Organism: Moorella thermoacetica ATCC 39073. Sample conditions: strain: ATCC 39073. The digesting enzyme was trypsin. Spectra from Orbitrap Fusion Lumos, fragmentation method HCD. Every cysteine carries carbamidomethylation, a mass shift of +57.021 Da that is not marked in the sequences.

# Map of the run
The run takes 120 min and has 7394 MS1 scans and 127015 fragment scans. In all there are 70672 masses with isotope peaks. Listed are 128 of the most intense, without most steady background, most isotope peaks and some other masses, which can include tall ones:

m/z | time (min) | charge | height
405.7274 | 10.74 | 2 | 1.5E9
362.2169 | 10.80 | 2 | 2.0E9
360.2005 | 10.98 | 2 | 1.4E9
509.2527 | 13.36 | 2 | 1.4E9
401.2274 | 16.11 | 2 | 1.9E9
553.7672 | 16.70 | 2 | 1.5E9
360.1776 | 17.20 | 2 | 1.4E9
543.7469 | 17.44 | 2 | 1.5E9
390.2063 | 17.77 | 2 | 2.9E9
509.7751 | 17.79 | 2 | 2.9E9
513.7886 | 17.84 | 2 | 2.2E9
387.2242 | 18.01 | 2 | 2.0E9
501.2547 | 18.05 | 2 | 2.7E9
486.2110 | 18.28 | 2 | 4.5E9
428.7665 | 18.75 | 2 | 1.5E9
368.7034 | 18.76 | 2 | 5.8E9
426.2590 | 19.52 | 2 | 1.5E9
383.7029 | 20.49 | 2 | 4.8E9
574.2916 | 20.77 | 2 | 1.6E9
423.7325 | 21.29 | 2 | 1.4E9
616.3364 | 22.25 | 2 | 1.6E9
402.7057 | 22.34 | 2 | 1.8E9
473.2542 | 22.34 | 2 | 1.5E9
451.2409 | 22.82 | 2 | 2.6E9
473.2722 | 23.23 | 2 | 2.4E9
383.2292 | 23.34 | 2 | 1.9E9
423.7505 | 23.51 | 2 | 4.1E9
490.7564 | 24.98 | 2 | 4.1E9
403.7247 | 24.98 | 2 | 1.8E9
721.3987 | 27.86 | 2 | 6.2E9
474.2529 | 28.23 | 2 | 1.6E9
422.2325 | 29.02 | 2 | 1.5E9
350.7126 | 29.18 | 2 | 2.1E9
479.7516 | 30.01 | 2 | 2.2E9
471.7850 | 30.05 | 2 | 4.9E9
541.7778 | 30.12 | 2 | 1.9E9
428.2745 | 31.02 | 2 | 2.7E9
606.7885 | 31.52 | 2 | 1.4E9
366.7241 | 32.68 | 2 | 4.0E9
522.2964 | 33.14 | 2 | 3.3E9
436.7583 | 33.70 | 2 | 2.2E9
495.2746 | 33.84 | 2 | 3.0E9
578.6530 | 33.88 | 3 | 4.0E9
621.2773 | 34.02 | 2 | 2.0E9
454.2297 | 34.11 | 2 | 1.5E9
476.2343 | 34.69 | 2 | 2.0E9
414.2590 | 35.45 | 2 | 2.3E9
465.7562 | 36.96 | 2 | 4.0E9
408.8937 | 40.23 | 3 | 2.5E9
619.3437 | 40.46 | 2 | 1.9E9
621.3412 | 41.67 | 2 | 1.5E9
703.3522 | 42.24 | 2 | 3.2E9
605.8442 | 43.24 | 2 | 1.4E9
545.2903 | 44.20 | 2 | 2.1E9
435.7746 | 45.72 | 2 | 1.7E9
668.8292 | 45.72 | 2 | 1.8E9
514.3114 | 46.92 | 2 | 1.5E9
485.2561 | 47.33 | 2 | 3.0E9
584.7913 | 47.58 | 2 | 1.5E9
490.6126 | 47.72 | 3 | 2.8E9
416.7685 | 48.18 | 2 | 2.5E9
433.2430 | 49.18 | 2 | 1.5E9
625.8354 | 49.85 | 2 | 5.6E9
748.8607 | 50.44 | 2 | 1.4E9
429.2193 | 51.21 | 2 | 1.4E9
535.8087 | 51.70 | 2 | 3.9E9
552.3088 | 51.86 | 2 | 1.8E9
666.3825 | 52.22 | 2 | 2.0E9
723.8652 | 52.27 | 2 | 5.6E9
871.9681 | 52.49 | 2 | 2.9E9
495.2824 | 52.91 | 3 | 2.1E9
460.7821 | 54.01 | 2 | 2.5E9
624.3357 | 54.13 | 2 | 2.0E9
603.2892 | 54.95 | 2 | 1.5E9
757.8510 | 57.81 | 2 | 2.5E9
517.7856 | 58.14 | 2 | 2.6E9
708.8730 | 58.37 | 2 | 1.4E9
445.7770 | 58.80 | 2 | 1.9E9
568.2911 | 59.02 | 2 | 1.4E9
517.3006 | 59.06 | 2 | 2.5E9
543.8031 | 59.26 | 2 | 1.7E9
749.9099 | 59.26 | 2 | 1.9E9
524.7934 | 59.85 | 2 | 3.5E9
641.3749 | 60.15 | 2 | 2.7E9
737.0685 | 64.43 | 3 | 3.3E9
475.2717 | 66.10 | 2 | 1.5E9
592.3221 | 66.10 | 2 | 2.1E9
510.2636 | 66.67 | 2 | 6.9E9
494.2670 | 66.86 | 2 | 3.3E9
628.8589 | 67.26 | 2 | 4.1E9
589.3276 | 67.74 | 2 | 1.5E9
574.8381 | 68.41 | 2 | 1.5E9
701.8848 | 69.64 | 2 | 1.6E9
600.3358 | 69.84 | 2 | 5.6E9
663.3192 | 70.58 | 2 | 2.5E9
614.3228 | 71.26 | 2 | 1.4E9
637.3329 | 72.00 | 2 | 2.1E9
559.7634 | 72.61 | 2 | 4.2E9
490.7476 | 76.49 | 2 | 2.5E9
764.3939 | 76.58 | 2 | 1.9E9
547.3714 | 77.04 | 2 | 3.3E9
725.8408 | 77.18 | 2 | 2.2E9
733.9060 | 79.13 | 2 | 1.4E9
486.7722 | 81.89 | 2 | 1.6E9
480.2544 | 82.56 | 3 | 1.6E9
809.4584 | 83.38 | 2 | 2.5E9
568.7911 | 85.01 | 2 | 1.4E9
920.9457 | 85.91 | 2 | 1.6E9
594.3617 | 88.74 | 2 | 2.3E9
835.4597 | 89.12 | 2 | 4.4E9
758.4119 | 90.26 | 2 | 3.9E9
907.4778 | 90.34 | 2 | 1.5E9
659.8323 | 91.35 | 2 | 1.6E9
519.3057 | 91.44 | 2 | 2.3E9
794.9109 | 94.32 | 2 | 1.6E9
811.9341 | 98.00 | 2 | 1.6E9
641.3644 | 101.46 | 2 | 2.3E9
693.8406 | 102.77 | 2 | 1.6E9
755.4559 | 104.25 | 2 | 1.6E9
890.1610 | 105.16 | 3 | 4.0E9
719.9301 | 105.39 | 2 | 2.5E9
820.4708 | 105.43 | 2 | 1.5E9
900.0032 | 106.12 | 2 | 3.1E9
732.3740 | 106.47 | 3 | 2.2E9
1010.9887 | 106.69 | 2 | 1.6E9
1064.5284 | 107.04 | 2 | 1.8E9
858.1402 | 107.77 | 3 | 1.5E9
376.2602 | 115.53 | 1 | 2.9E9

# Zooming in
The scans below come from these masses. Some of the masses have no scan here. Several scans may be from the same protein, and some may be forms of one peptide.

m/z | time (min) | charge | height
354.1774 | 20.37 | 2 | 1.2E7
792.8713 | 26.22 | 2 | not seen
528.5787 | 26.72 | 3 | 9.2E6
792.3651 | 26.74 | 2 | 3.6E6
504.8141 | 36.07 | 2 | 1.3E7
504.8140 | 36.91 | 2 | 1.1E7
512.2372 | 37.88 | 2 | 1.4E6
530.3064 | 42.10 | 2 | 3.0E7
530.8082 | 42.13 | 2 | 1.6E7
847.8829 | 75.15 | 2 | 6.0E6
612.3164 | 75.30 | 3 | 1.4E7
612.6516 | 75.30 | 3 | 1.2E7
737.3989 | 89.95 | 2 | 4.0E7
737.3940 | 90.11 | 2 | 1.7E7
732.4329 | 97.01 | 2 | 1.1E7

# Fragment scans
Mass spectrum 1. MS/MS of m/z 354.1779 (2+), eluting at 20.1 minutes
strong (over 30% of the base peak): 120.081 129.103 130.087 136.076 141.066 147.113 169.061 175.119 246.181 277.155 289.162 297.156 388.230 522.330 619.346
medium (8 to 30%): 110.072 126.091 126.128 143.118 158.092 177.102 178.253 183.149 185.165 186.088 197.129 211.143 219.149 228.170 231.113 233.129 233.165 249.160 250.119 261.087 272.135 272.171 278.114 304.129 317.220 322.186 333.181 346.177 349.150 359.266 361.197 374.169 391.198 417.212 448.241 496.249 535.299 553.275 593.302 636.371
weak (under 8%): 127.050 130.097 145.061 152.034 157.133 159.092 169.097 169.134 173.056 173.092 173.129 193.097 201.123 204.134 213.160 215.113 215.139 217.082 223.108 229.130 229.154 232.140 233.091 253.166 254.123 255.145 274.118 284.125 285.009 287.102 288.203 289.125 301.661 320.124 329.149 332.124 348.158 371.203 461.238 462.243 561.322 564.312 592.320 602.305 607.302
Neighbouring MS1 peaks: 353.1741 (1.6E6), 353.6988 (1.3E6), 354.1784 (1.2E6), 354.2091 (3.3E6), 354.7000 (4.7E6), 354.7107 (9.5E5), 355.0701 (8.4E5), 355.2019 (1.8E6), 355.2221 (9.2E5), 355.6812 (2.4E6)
First choice: DGFVGGR, firm, 99%
Source protein: O-antigen polymerase (Moth_1253, Q2RJ22)
Identified fragments:
immonium F: 120.081
a2: 145.061
y1-NH3: 158.092
b2: 173.056
y1: 175.119
y2-NH3: 215.113
y2: 232.140
y3-NH3: 272.135
y3: 289.162
b3: 320.124
y4-NH3: 371.203
y4: 388.230
y5: 535.299
y6: 592.320

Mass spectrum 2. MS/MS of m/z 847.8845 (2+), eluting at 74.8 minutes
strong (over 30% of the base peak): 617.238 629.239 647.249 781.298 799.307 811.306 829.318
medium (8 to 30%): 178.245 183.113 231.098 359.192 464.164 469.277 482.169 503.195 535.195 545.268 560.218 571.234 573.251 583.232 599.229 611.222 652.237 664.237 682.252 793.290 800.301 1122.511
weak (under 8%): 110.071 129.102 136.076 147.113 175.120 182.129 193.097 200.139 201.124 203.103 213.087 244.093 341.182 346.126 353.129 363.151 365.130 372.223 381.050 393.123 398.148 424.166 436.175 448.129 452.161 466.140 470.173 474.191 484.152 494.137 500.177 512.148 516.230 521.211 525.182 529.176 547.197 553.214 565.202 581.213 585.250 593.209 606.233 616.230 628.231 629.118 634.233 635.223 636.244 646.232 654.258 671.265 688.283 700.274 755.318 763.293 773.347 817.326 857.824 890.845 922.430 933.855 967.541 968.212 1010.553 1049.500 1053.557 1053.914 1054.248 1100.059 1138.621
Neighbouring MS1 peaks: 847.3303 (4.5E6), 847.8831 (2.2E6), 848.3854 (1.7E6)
First choice: TEDQVAEETFWPDK, good, 90%
Source protein: O-antigen polymerase (Moth_1253, Q2RJ22)
Identified fragments:
y1-H2O: 129.102
y1: 147.113
a2: 203.103
b2-H2O: 213.087
b2: 231.098
y3-H2O: 341.182
b3: 346.126
y3: 359.192
y4: 545.268
b5: 573.251
b7-H2O: 755.318
y7: 922.430
y9: 1122.511

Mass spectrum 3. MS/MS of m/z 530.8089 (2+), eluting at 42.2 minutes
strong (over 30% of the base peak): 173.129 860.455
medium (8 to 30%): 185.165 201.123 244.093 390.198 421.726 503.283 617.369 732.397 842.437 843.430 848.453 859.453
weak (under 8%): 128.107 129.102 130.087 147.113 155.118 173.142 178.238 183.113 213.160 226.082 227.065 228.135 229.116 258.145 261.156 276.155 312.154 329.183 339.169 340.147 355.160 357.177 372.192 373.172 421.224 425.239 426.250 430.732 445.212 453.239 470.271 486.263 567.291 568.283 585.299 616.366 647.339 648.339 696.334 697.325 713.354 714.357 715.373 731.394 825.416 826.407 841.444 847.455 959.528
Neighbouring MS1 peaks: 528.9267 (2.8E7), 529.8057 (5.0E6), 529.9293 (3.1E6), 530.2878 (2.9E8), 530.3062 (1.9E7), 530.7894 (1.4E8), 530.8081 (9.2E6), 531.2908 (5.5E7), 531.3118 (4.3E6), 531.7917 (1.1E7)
First choice: VISLESAVNK isolated at M+1, tentative, 45%; else other, tentative, 55%
Source protein: O-antigen polymerase (Moth_1253, Q2RJ22), if the peptide is right
Identified fragments:
y1-H2O: 129.102
y1-NH3: 130.087
y1: 147.113
a2: 185.165
b2: 213.160
y2: 261.156
y6: 647.339
y6 13C: 648.339
y8: 847.455
y8 13C: 848.453

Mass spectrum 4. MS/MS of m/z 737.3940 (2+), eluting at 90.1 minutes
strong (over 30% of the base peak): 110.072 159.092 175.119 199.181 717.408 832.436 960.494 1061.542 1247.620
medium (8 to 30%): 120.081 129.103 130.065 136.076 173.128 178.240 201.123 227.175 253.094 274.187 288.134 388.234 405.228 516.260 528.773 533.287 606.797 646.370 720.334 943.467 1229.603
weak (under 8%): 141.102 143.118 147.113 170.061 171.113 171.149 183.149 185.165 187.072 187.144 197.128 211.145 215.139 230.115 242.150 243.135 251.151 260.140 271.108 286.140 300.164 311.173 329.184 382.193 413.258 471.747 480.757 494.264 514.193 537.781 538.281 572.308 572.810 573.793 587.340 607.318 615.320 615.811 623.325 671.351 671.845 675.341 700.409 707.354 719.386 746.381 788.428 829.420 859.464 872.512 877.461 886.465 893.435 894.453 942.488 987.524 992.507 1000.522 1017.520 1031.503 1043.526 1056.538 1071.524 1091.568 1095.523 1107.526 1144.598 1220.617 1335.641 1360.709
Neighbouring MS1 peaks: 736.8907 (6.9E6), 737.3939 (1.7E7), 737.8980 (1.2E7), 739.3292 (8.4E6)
First choice: IIWTQDALQMVR, good, 90%
Source protein: O-antigen polymerase (Moth_1253, Q2RJ22)
Identified fragments:
immonium W: 159.092
y1: 175.119
int DA: 187.072
a2: 199.181
b2: 227.175
int TQ: 230.115
int LQ: 242.150
int WT-CO: 260.140
y2: 274.187
int WT: 288.134
y3: 405.228
b3: 413.258
y8-H2O²⁺: 471.747
y4-NH3: 516.260
y4: 533.287
y5: 646.370
y11-H2O²⁺: 671.845
y6: 717.408
y7: 832.436
y8-H2O: 942.488
y8-NH3: 943.467
y8: 960.494
y9-H2O: 1043.526
y9: 1061.542
y10-H2O: 1229.603
y10: 1247.620
y11: 1360.709

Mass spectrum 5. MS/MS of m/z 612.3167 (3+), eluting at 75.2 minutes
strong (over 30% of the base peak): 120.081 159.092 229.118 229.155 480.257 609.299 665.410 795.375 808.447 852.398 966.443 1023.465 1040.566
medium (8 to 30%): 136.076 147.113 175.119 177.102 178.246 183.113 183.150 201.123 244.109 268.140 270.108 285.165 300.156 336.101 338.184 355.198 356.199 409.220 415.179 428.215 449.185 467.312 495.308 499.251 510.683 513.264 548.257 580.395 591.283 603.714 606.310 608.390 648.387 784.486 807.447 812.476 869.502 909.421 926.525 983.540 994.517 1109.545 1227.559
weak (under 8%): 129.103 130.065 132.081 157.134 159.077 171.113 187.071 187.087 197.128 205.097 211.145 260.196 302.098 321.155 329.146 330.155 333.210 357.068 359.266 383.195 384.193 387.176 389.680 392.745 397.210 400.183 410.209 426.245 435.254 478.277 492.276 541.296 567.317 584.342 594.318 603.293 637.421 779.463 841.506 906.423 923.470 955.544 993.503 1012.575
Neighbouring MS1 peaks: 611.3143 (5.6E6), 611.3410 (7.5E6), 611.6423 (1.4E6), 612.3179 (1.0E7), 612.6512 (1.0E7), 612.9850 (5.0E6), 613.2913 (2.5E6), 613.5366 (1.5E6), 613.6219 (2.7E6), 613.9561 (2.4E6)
First choice: QRPILGFGGGGWEAAYR, fair, 65%; else QRPLLGFGGGGWEAAYR, speculative, 35%
Source protein: O-antigen polymerase (Moth_1253, Q2RJ22)
Identified fragments for the leading candidate:
immonium F: 120.081
immonium Y: 136.076
immonium W: 159.092
int LG: 171.113
y1: 175.119
int GF-CO: 177.102
int PI-CO: 183.150
int GF: 205.097
int PI: 211.145
int GW: 244.109
b2-NH3: 268.140
b2: 285.165
y2-NH3: 321.155
b6²⁺: 333.210
y2: 338.184
y6-NH3²⁺: 389.680
y3: 409.220
b8-H2O²⁺: 426.245
b8²⁺: 435.254
a4: 467.312
b4-NH3: 478.277
y4: 480.257
b10²⁺: 492.276
b4: 495.308
a5: 580.395
y5-H2O: 591.283
precursor-H2O³⁺: 606.310
b5: 608.390
y5: 609.299
b6-NH3: 648.387
b6: 665.410
a7: 784.486
y6: 795.375
b7: 812.476
a8: 841.506
y7: 852.398
b8: 869.502
y8: 909.421
b9: 926.525
a10: 955.544
y9: 966.443
b10: 983.540
a11: 1012.575
y10: 1023.465
b11: 1040.566
y12: 1227.559

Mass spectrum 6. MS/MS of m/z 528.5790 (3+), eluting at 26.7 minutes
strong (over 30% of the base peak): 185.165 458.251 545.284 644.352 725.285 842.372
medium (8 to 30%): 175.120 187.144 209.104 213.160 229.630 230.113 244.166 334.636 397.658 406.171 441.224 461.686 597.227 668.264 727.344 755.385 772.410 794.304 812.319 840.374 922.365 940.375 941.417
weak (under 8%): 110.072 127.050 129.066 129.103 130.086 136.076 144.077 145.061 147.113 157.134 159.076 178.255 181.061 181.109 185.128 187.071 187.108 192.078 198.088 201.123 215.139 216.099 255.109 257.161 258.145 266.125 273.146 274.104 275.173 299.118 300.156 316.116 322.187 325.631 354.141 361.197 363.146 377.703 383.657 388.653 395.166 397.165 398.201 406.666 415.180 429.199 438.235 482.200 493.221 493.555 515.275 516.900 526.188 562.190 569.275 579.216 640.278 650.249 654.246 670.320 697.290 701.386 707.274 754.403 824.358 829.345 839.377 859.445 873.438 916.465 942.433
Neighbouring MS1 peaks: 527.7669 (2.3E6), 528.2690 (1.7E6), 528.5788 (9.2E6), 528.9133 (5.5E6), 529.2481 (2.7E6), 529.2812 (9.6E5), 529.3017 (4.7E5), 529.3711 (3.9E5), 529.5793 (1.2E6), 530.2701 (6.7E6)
First choice: AHGESDAGSQVSPWR, firm, 99%
Source protein: O-antigen polymerase (Moth_1253, Q2RJ22)
Identified fragments:
immonium H: 110.072
int GS-H2O: 127.050
int AG: 129.066
int GS: 145.061
int GE-CO: 159.076
y1: 175.120
a2: 181.109
int GE: 187.071
int VS: 187.108
b4²⁺: 198.088
b2: 209.104
int SQ: 216.099
y3²⁺: 229.630
b3: 266.125
y4²⁺: 273.146
int GES: 274.104
b6²⁺: 299.118
b7-H2O²⁺: 325.631
b7²⁺: 334.636
b8-H2O²⁺: 354.141
y2: 361.197
b8²⁺: 363.146
y6-H2O²⁺: 377.703
b4: 395.166
b9-H2O²⁺: 397.658
b9²⁺: 406.666
y3-NH3: 441.224
y3: 458.251
b10-H2O²⁺: 461.686
b5: 482.200
y4: 545.284
b6-H2O: 579.216
b6: 597.227
y5: 644.352
b7-H2O: 650.249
b7: 668.264
a8: 697.290
b8-H2O: 707.274
b8: 725.285
y6-H2O: 754.403
y6-NH3: 755.385
y6: 772.410
b9-H2O: 794.304
b9: 812.319
y7: 859.445
y8: 916.465
b10-H2O: 922.365
b10: 940.375

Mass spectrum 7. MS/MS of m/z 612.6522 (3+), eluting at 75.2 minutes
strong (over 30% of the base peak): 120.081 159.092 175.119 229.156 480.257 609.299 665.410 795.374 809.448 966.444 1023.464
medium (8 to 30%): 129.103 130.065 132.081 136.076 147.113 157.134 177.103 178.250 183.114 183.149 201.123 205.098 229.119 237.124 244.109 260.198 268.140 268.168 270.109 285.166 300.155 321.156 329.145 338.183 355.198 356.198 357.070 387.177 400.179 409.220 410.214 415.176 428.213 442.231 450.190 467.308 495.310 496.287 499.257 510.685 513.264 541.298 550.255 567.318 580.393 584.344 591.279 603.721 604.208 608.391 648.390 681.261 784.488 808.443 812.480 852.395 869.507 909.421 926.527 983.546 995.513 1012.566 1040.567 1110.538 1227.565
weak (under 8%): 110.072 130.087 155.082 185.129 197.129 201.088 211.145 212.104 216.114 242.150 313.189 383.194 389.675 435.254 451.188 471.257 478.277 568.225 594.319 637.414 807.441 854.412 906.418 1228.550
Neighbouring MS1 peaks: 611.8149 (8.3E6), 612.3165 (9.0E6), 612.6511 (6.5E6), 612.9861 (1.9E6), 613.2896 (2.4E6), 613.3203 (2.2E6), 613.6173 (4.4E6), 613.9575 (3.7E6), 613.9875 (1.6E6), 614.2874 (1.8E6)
First choice: QRPILGFGGGGWEAAYR isolated at M+1, fair, 80%; else QRPLLGFGGGGWEAAYR isolated at M+1, speculative, 15%
Source protein: O-antigen polymerase (Moth_1253, Q2RJ22)
Identified fragments for the leading candidate:
immonium F: 120.081
immonium Y: 136.076
immonium W: 159.092
y1: 175.119
int GF-CO: 177.103
int PI-CO: 183.149
int EA: 201.088
int GF: 205.098
int PI: 211.145
int GW-CO: 216.114
int GW: 244.109
b2-NH3: 268.140
b2: 285.166
y2-NH3: 321.156
y2: 338.183
y3: 409.220
b8²⁺: 435.254
a4: 467.308
b4-NH3: 478.277
y4: 480.257
b4: 495.310
a5: 580.393
b5: 608.391
y5: 609.299
a6: 637.414
b6-NH3: 648.390
b6: 665.410
a7: 784.488
y6: 795.374
b7: 812.480
y7: 852.395
b8: 869.507
y8: 909.421
b9: 926.527
y9: 966.444
b10: 983.546
a11: 1012.566
y10: 1023.464
b11: 1040.567
y12: 1227.565

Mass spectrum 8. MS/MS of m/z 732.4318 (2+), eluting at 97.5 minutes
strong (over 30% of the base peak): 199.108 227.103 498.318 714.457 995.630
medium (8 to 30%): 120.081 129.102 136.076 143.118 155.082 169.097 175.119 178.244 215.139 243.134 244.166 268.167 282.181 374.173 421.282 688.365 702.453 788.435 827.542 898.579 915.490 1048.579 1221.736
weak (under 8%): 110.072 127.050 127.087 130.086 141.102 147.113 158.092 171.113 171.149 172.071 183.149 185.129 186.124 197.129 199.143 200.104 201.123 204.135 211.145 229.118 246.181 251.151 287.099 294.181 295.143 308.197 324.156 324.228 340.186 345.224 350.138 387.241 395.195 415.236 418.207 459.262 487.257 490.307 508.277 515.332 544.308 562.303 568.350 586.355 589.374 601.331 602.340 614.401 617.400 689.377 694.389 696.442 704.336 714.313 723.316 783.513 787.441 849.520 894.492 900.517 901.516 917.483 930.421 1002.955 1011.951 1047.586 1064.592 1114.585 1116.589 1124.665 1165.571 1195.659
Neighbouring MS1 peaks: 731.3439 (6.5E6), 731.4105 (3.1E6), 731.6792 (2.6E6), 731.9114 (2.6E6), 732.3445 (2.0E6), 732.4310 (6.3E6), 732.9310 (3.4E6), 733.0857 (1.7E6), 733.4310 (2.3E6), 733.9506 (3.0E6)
First choice: LEPEPALPPLIFK, firm, 99%
Source protein: O-antigen polymerase (Moth_1253, Q2RJ22)
Identified fragments:
immonium F: 120.081
y1-H2O: 129.102
y1-NH3: 130.086
y1: 147.113
a2: 215.139
b2: 243.134
int PAL: 282.181
y2: 294.181
int LPP: 308.197
int PEP: 324.156
int PLI: 324.228
b3: 340.186
int PEPA: 395.195
int LPPL: 421.282
y9²⁺: 498.318
int PEPAL: 508.277
int PPLIF: 568.350
int PALPPL: 589.374
y5: 617.400
y6: 714.457
y7: 827.542
y8: 898.579
y9: 995.630
y10: 1124.665
y11: 1221.736

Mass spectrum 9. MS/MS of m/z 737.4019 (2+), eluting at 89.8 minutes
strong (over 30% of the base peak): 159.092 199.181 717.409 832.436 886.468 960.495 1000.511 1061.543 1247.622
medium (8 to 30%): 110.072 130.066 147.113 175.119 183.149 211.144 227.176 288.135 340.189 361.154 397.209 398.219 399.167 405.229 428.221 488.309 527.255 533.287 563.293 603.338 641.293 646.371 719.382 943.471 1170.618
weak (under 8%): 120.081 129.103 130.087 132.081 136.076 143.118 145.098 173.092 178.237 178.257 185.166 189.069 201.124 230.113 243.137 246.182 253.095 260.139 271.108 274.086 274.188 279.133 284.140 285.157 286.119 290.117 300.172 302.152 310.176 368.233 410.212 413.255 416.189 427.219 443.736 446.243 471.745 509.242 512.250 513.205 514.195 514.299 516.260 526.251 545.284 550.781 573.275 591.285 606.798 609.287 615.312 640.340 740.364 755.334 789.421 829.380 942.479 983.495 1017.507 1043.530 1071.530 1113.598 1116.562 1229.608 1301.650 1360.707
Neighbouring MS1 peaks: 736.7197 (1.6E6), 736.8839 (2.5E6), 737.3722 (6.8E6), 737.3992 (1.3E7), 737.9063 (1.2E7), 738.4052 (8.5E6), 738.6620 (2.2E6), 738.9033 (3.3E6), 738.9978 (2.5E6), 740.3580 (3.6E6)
Same precursor as scan 4 and at about the same time. The peaks in common include scan 4's y4, y5, y6, y7, y8, y9, y10 and y11.
First choice: IIWTQDALQMVR, firm, 99%
Source protein: O-antigen polymerase (Moth_1253, Q2RJ22)
Identified fragments:
immonium W: 159.092
y1: 175.119
a2: 199.181
b2: 227.176
int TQ: 230.113
int WT-CO: 260.139
y2: 274.188
int WT: 288.135
int IW: 300.172
y3: 405.229
b3: 413.255
y8-H2O²⁺: 471.745
b4: 514.299
y4-NH3: 516.260
y4: 533.287
y10-H2O²⁺: 615.312
y5: 646.371
y6: 717.409
b6-NH3: 740.364
y7: 832.436
y8-H2O: 942.479
y8-NH3: 943.471
y8: 960.495
y9-H2O: 1043.530
y9: 1061.543
y10-H2O: 1229.608
y10: 1247.622
y11: 1360.707
Probable second peptide in the scan: ATMGINPWDLEVK (2+, m/z 737.38): y1 147.113, b2 173.092, y2 246.182, b4 361.154, y4 488.309, y5 603.338, y6 789.421, y7 886.468, y8 1000.511, y9 1113.598, y10 1170.618, y11 1301.650

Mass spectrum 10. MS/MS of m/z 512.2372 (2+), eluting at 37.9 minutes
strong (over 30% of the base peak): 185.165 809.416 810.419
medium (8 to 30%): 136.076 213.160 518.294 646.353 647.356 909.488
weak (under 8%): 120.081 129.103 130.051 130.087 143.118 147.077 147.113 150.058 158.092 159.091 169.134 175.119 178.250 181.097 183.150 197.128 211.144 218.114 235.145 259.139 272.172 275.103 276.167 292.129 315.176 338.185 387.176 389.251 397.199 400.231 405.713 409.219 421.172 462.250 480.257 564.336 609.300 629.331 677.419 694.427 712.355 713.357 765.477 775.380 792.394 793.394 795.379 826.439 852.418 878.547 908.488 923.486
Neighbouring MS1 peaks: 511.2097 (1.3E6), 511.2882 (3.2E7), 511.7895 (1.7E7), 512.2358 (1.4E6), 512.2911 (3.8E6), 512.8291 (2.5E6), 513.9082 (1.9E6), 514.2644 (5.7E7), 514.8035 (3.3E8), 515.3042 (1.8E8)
First choice: GGGGWEAAYR, good, 90%
Source protein: O-antigen polymerase (Moth_1253, Q2RJ22)
Identified fragments:
immonium Y: 136.076
y1-NH3: 158.092
immonium W: 159.091
y1: 175.119
y2: 338.185
y3: 409.219
y4-H2O: 462.250
y4: 480.257
y5: 609.300
y6: 795.379

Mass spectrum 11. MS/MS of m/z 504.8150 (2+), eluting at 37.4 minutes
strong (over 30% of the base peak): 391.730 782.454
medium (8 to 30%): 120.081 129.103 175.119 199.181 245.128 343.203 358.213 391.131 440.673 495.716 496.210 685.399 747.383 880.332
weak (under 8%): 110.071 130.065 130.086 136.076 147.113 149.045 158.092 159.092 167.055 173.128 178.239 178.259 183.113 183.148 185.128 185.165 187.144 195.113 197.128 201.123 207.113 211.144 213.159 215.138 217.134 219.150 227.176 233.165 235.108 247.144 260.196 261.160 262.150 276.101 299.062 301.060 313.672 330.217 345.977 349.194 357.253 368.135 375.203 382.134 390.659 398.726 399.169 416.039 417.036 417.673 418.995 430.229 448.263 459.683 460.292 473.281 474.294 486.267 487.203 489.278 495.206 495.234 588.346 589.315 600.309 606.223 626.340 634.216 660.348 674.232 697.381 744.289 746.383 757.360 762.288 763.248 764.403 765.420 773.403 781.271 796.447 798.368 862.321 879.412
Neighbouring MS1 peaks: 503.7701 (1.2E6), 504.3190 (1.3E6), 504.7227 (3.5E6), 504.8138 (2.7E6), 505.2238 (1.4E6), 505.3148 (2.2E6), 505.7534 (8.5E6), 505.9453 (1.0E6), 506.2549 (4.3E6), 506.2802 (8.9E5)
First choice: ILPPQVVSR, firm, 99%
Source protein: O-antigen polymerase (Moth_1253, Q2RJ22)
Identified fragments:
y1-NH3: 158.092
y1: 175.119
int LP-CO: 183.148
int PP: 195.113
a2: 199.181
int LP: 211.144
b2: 227.176
y2-NH3: 245.128
y2: 262.150
y6²⁺: 343.203
y7²⁺: 391.730
y4: 460.292
y5: 588.346
y6: 685.399
y7-NH3: 765.420
y7: 782.454

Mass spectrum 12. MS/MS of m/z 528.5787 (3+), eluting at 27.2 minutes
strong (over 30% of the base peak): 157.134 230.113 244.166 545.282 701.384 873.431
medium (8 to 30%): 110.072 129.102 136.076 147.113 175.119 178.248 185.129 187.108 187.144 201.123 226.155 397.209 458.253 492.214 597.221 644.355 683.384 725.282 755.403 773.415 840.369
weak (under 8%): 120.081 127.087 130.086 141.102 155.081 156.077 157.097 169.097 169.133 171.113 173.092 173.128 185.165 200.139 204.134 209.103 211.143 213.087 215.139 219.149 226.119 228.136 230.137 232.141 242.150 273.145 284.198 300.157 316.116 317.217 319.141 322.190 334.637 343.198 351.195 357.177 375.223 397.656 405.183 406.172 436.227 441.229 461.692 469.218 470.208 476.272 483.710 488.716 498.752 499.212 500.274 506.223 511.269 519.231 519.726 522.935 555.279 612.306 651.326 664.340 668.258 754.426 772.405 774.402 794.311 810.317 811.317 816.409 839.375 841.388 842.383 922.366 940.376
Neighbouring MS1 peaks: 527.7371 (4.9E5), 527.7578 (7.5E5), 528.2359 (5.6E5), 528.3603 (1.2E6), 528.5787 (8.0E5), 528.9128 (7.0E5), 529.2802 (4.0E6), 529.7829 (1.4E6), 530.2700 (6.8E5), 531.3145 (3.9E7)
Same precursor as scan 6 and at about the same time. Shared peaks include that scan's b8, b10, y1, y3, y4, y4²⁺, y5 and y6.
First choice: AHGESDAGSQVSPWR, firm, 99%
Source protein: O-antigen polymerase (Moth_1253, Q2RJ22)
Identified fragments:
immonium H: 110.072
y1: 175.119
b2: 209.103
y4²⁺: 273.145
b7²⁺: 334.637
b9-H2O²⁺: 397.656
y3-NH3: 441.229
y3: 458.253
b10-H2O²⁺: 461.692
y4: 545.282
b6: 597.221
y5: 644.355
b7: 668.258
b8: 725.282
y6: 772.405
b9-H2O: 794.311
b10-H2O: 922.366
b10: 940.376
Probable second peptide in the scan: AIGDPQTLDK (2+, m/z 529.28): y1 147.113, b2 185.129, b3 242.150, b4 357.177, y3 375.223, y4 476.272, y6 701.384, y7 816.409, y8 873.431

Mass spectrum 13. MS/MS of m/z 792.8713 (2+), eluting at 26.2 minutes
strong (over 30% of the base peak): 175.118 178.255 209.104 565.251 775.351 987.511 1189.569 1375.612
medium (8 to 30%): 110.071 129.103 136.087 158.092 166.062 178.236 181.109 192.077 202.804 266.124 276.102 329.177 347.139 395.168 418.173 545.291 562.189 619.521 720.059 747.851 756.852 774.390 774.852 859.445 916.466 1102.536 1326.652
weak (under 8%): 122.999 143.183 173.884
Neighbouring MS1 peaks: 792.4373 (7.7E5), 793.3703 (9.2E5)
First choice: AHGESDAGSQVSPWR isolated at M+1, good, 90%
Source protein: O-antigen polymerase (Moth_1253, Q2RJ22)
Identified fragments:
immonium H: 110.071
y1-NH3: 158.092
y1: 175.118
a2: 181.109
b2: 209.104
b3: 266.124
b4: 395.168
y4: 545.291
y14-H2O²⁺: 747.851
y14²⁺: 756.852
y7: 859.445
y8: 916.466
y9: 987.511
y10: 1102.536
y11: 1189.569
y13: 1375.612

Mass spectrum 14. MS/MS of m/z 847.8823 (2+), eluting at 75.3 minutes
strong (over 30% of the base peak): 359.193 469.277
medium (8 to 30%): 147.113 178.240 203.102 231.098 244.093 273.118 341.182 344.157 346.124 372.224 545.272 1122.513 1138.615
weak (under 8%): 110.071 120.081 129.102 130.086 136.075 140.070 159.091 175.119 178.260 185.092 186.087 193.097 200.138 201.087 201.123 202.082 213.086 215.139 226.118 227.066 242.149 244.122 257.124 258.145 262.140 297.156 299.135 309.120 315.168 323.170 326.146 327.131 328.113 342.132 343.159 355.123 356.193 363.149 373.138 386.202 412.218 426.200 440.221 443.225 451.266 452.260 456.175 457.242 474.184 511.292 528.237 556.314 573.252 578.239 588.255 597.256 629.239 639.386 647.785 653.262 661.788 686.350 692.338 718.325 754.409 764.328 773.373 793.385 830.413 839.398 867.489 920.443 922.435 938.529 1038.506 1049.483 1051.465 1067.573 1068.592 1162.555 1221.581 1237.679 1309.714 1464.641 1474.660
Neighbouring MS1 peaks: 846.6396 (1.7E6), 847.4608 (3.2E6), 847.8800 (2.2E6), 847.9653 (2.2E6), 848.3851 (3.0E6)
Same precursor as scan 2. Shared peaks include that scan's b2, b3, b5, y1, y3, y4, y7 and y9.
First choice: TEDQVAEETFWPDK, firm, 99%
Source protein: O-antigen polymerase (Moth_1253, Q2RJ22)
Identified fragments:
immonium F: 120.081
y1-H2O: 129.102
y1-NH3: 130.086
y1: 147.113
immonium W: 159.091
a2: 203.102
b2-H2O: 213.086
b2: 231.098
y2: 262.140
b3-H2O: 328.113
y3-H2O: 341.182
int DQV: 343.159
b3: 346.124
int EDQ-H2O: 355.123
y3: 359.193
int EDQ: 373.138
b4-H2O: 456.175
b4: 474.184
y4: 545.272
b5: 573.252
y5: 692.338
y6: 793.385
y7: 922.435
y8: 1051.465
y9: 1122.513
y10: 1221.581
Probable second peptide in the scan: ISNAAVAEALDGLPPQK (2+, m/z 847.46): b2 201.123, b3 315.168, y3 372.224, b4 386.202, b5 457.242, y4 469.277, y6 639.386, y7 754.409, y8 867.489, y9 938.529, y10 1067.573, y11 1138.615, y12 1237.679

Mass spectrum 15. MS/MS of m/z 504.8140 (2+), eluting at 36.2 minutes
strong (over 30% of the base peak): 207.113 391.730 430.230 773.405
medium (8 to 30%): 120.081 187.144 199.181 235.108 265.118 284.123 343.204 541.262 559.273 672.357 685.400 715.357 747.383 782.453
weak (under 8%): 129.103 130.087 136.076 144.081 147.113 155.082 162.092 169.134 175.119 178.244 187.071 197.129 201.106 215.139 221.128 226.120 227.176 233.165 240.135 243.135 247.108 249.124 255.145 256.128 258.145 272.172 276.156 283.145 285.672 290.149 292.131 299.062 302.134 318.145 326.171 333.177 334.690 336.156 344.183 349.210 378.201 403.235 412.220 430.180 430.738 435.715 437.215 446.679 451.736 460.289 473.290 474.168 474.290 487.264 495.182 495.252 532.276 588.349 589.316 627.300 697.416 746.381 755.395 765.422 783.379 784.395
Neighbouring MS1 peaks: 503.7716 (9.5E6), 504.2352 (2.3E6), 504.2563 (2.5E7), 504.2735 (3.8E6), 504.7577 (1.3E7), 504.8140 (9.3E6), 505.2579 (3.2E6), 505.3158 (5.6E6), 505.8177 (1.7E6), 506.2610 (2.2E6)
Same precursor as scan 11. Recurring here: that scan's b2, y1, y4, y5, y6, y6²⁺, y7 and y7²⁺.
First choice: ILPPQVVSR, firm, 99%
Source protein: O-antigen polymerase (Moth_1253, Q2RJ22)
Identified fragments:
y1: 175.119
a2: 199.181
b2: 227.176
y5-H2O²⁺: 285.672
y6-NH3²⁺: 334.690
y6²⁺: 343.204
y7²⁺: 391.730
y4: 460.289
y5: 588.349
y6: 685.400
y7-NH3: 765.422
y7: 782.453
Probable second peptide in the scan: SFTLEPGEK (2+, m/z 504.25): y1 147.113, b2 235.108, y2 276.156, y3 333.177, b3 336.156, y4 430.230, y5 559.273, y6 672.357, y7 773.405

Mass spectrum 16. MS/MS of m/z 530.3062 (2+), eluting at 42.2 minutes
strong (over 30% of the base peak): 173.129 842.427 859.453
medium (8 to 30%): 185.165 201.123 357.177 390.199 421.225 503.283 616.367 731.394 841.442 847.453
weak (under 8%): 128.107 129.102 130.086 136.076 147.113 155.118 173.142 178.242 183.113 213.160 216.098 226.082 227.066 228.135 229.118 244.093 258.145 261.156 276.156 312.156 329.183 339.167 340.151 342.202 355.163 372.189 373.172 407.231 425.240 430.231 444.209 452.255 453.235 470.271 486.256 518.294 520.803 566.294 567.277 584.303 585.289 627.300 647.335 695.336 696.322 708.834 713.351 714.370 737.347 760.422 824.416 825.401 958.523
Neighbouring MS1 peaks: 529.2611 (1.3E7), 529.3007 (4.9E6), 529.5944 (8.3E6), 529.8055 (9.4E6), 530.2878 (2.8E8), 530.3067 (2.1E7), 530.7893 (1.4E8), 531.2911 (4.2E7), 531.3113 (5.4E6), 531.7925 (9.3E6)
First choice: VISLESAVNK, good, 90%
Source protein: O-antigen polymerase (Moth_1253, Q2RJ22)
Identified fragments:
y1-H2O: 129.102
y1-NH3: 130.086
y1: 147.113
a2: 185.165
b2: 213.160
y2: 261.156
y5: 518.294
y6: 647.335
y7: 760.422
y8: 847.453
Probable second peptide in the scan: TVQDLINEK (2+, m/z 530.29): b2 201.123, y2 276.156, b3 329.183, y3 390.199, b4 444.209, y4 503.283, y5 616.367, y6 731.394, y7 859.453, y8 958.523

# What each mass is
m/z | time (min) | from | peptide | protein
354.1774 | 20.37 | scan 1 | DGFVGGR | O-antigen polymerase (Q2RJ22)
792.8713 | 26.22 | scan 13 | AHGESDAGSQVSPWR isolated at M+1 | O-antigen polymerase (Q2RJ22)
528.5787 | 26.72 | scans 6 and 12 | AHGESDAGSQVSPWR | O-antigen polymerase (Q2RJ22)
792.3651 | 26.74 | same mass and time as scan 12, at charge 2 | AHGESDAGSQVSPWR | O-antigen polymerase (Q2RJ22)
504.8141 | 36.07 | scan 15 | ILPPQVVSR | O-antigen polymerase (Q2RJ22)
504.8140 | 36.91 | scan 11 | ILPPQVVSR | O-antigen polymerase (Q2RJ22)
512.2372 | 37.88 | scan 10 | GGGGWEAAYR | O-antigen polymerase (Q2RJ22)
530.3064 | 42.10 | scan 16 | VISLESAVNK | O-antigen polymerase (Q2RJ22)
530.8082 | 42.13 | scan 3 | VISLESAVNK isolated at M+1 (only a guess) | O-antigen polymerase (Q2RJ22), if the peptide is right
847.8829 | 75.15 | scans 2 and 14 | TEDQVAEETFWPDK | O-antigen polymerase (Q2RJ22)
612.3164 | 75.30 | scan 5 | QRPILGFGGGGWEAAYR (I or L uncertain) | O-antigen polymerase (Q2RJ22)
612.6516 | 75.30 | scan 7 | QRPILGFGGGGWEAAYR isolated at M+1 (I or L uncertain) | O-antigen polymerase (Q2RJ22)
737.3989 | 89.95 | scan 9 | IIWTQDALQMVR | O-antigen polymerase (Q2RJ22)
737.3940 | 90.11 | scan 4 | IIWTQDALQMVR | O-antigen polymerase (Q2RJ22)
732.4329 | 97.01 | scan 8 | LEPEPALPPLIFK | O-antigen polymerase (Q2RJ22)

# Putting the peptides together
- Scans 1, 2, 4, 5, 6, 7, 8, 9, 10, 11, 12, 13, 14, 15 and 16: 9 peptides of O-antigen polymerase (Moth_1253, Q2RJ22). These scans cover residues 15-24, 34-48, 51-64, 207-213, 394-402, 417-445 and 546-558 of its 832 residues. Scan 3 may belong here too.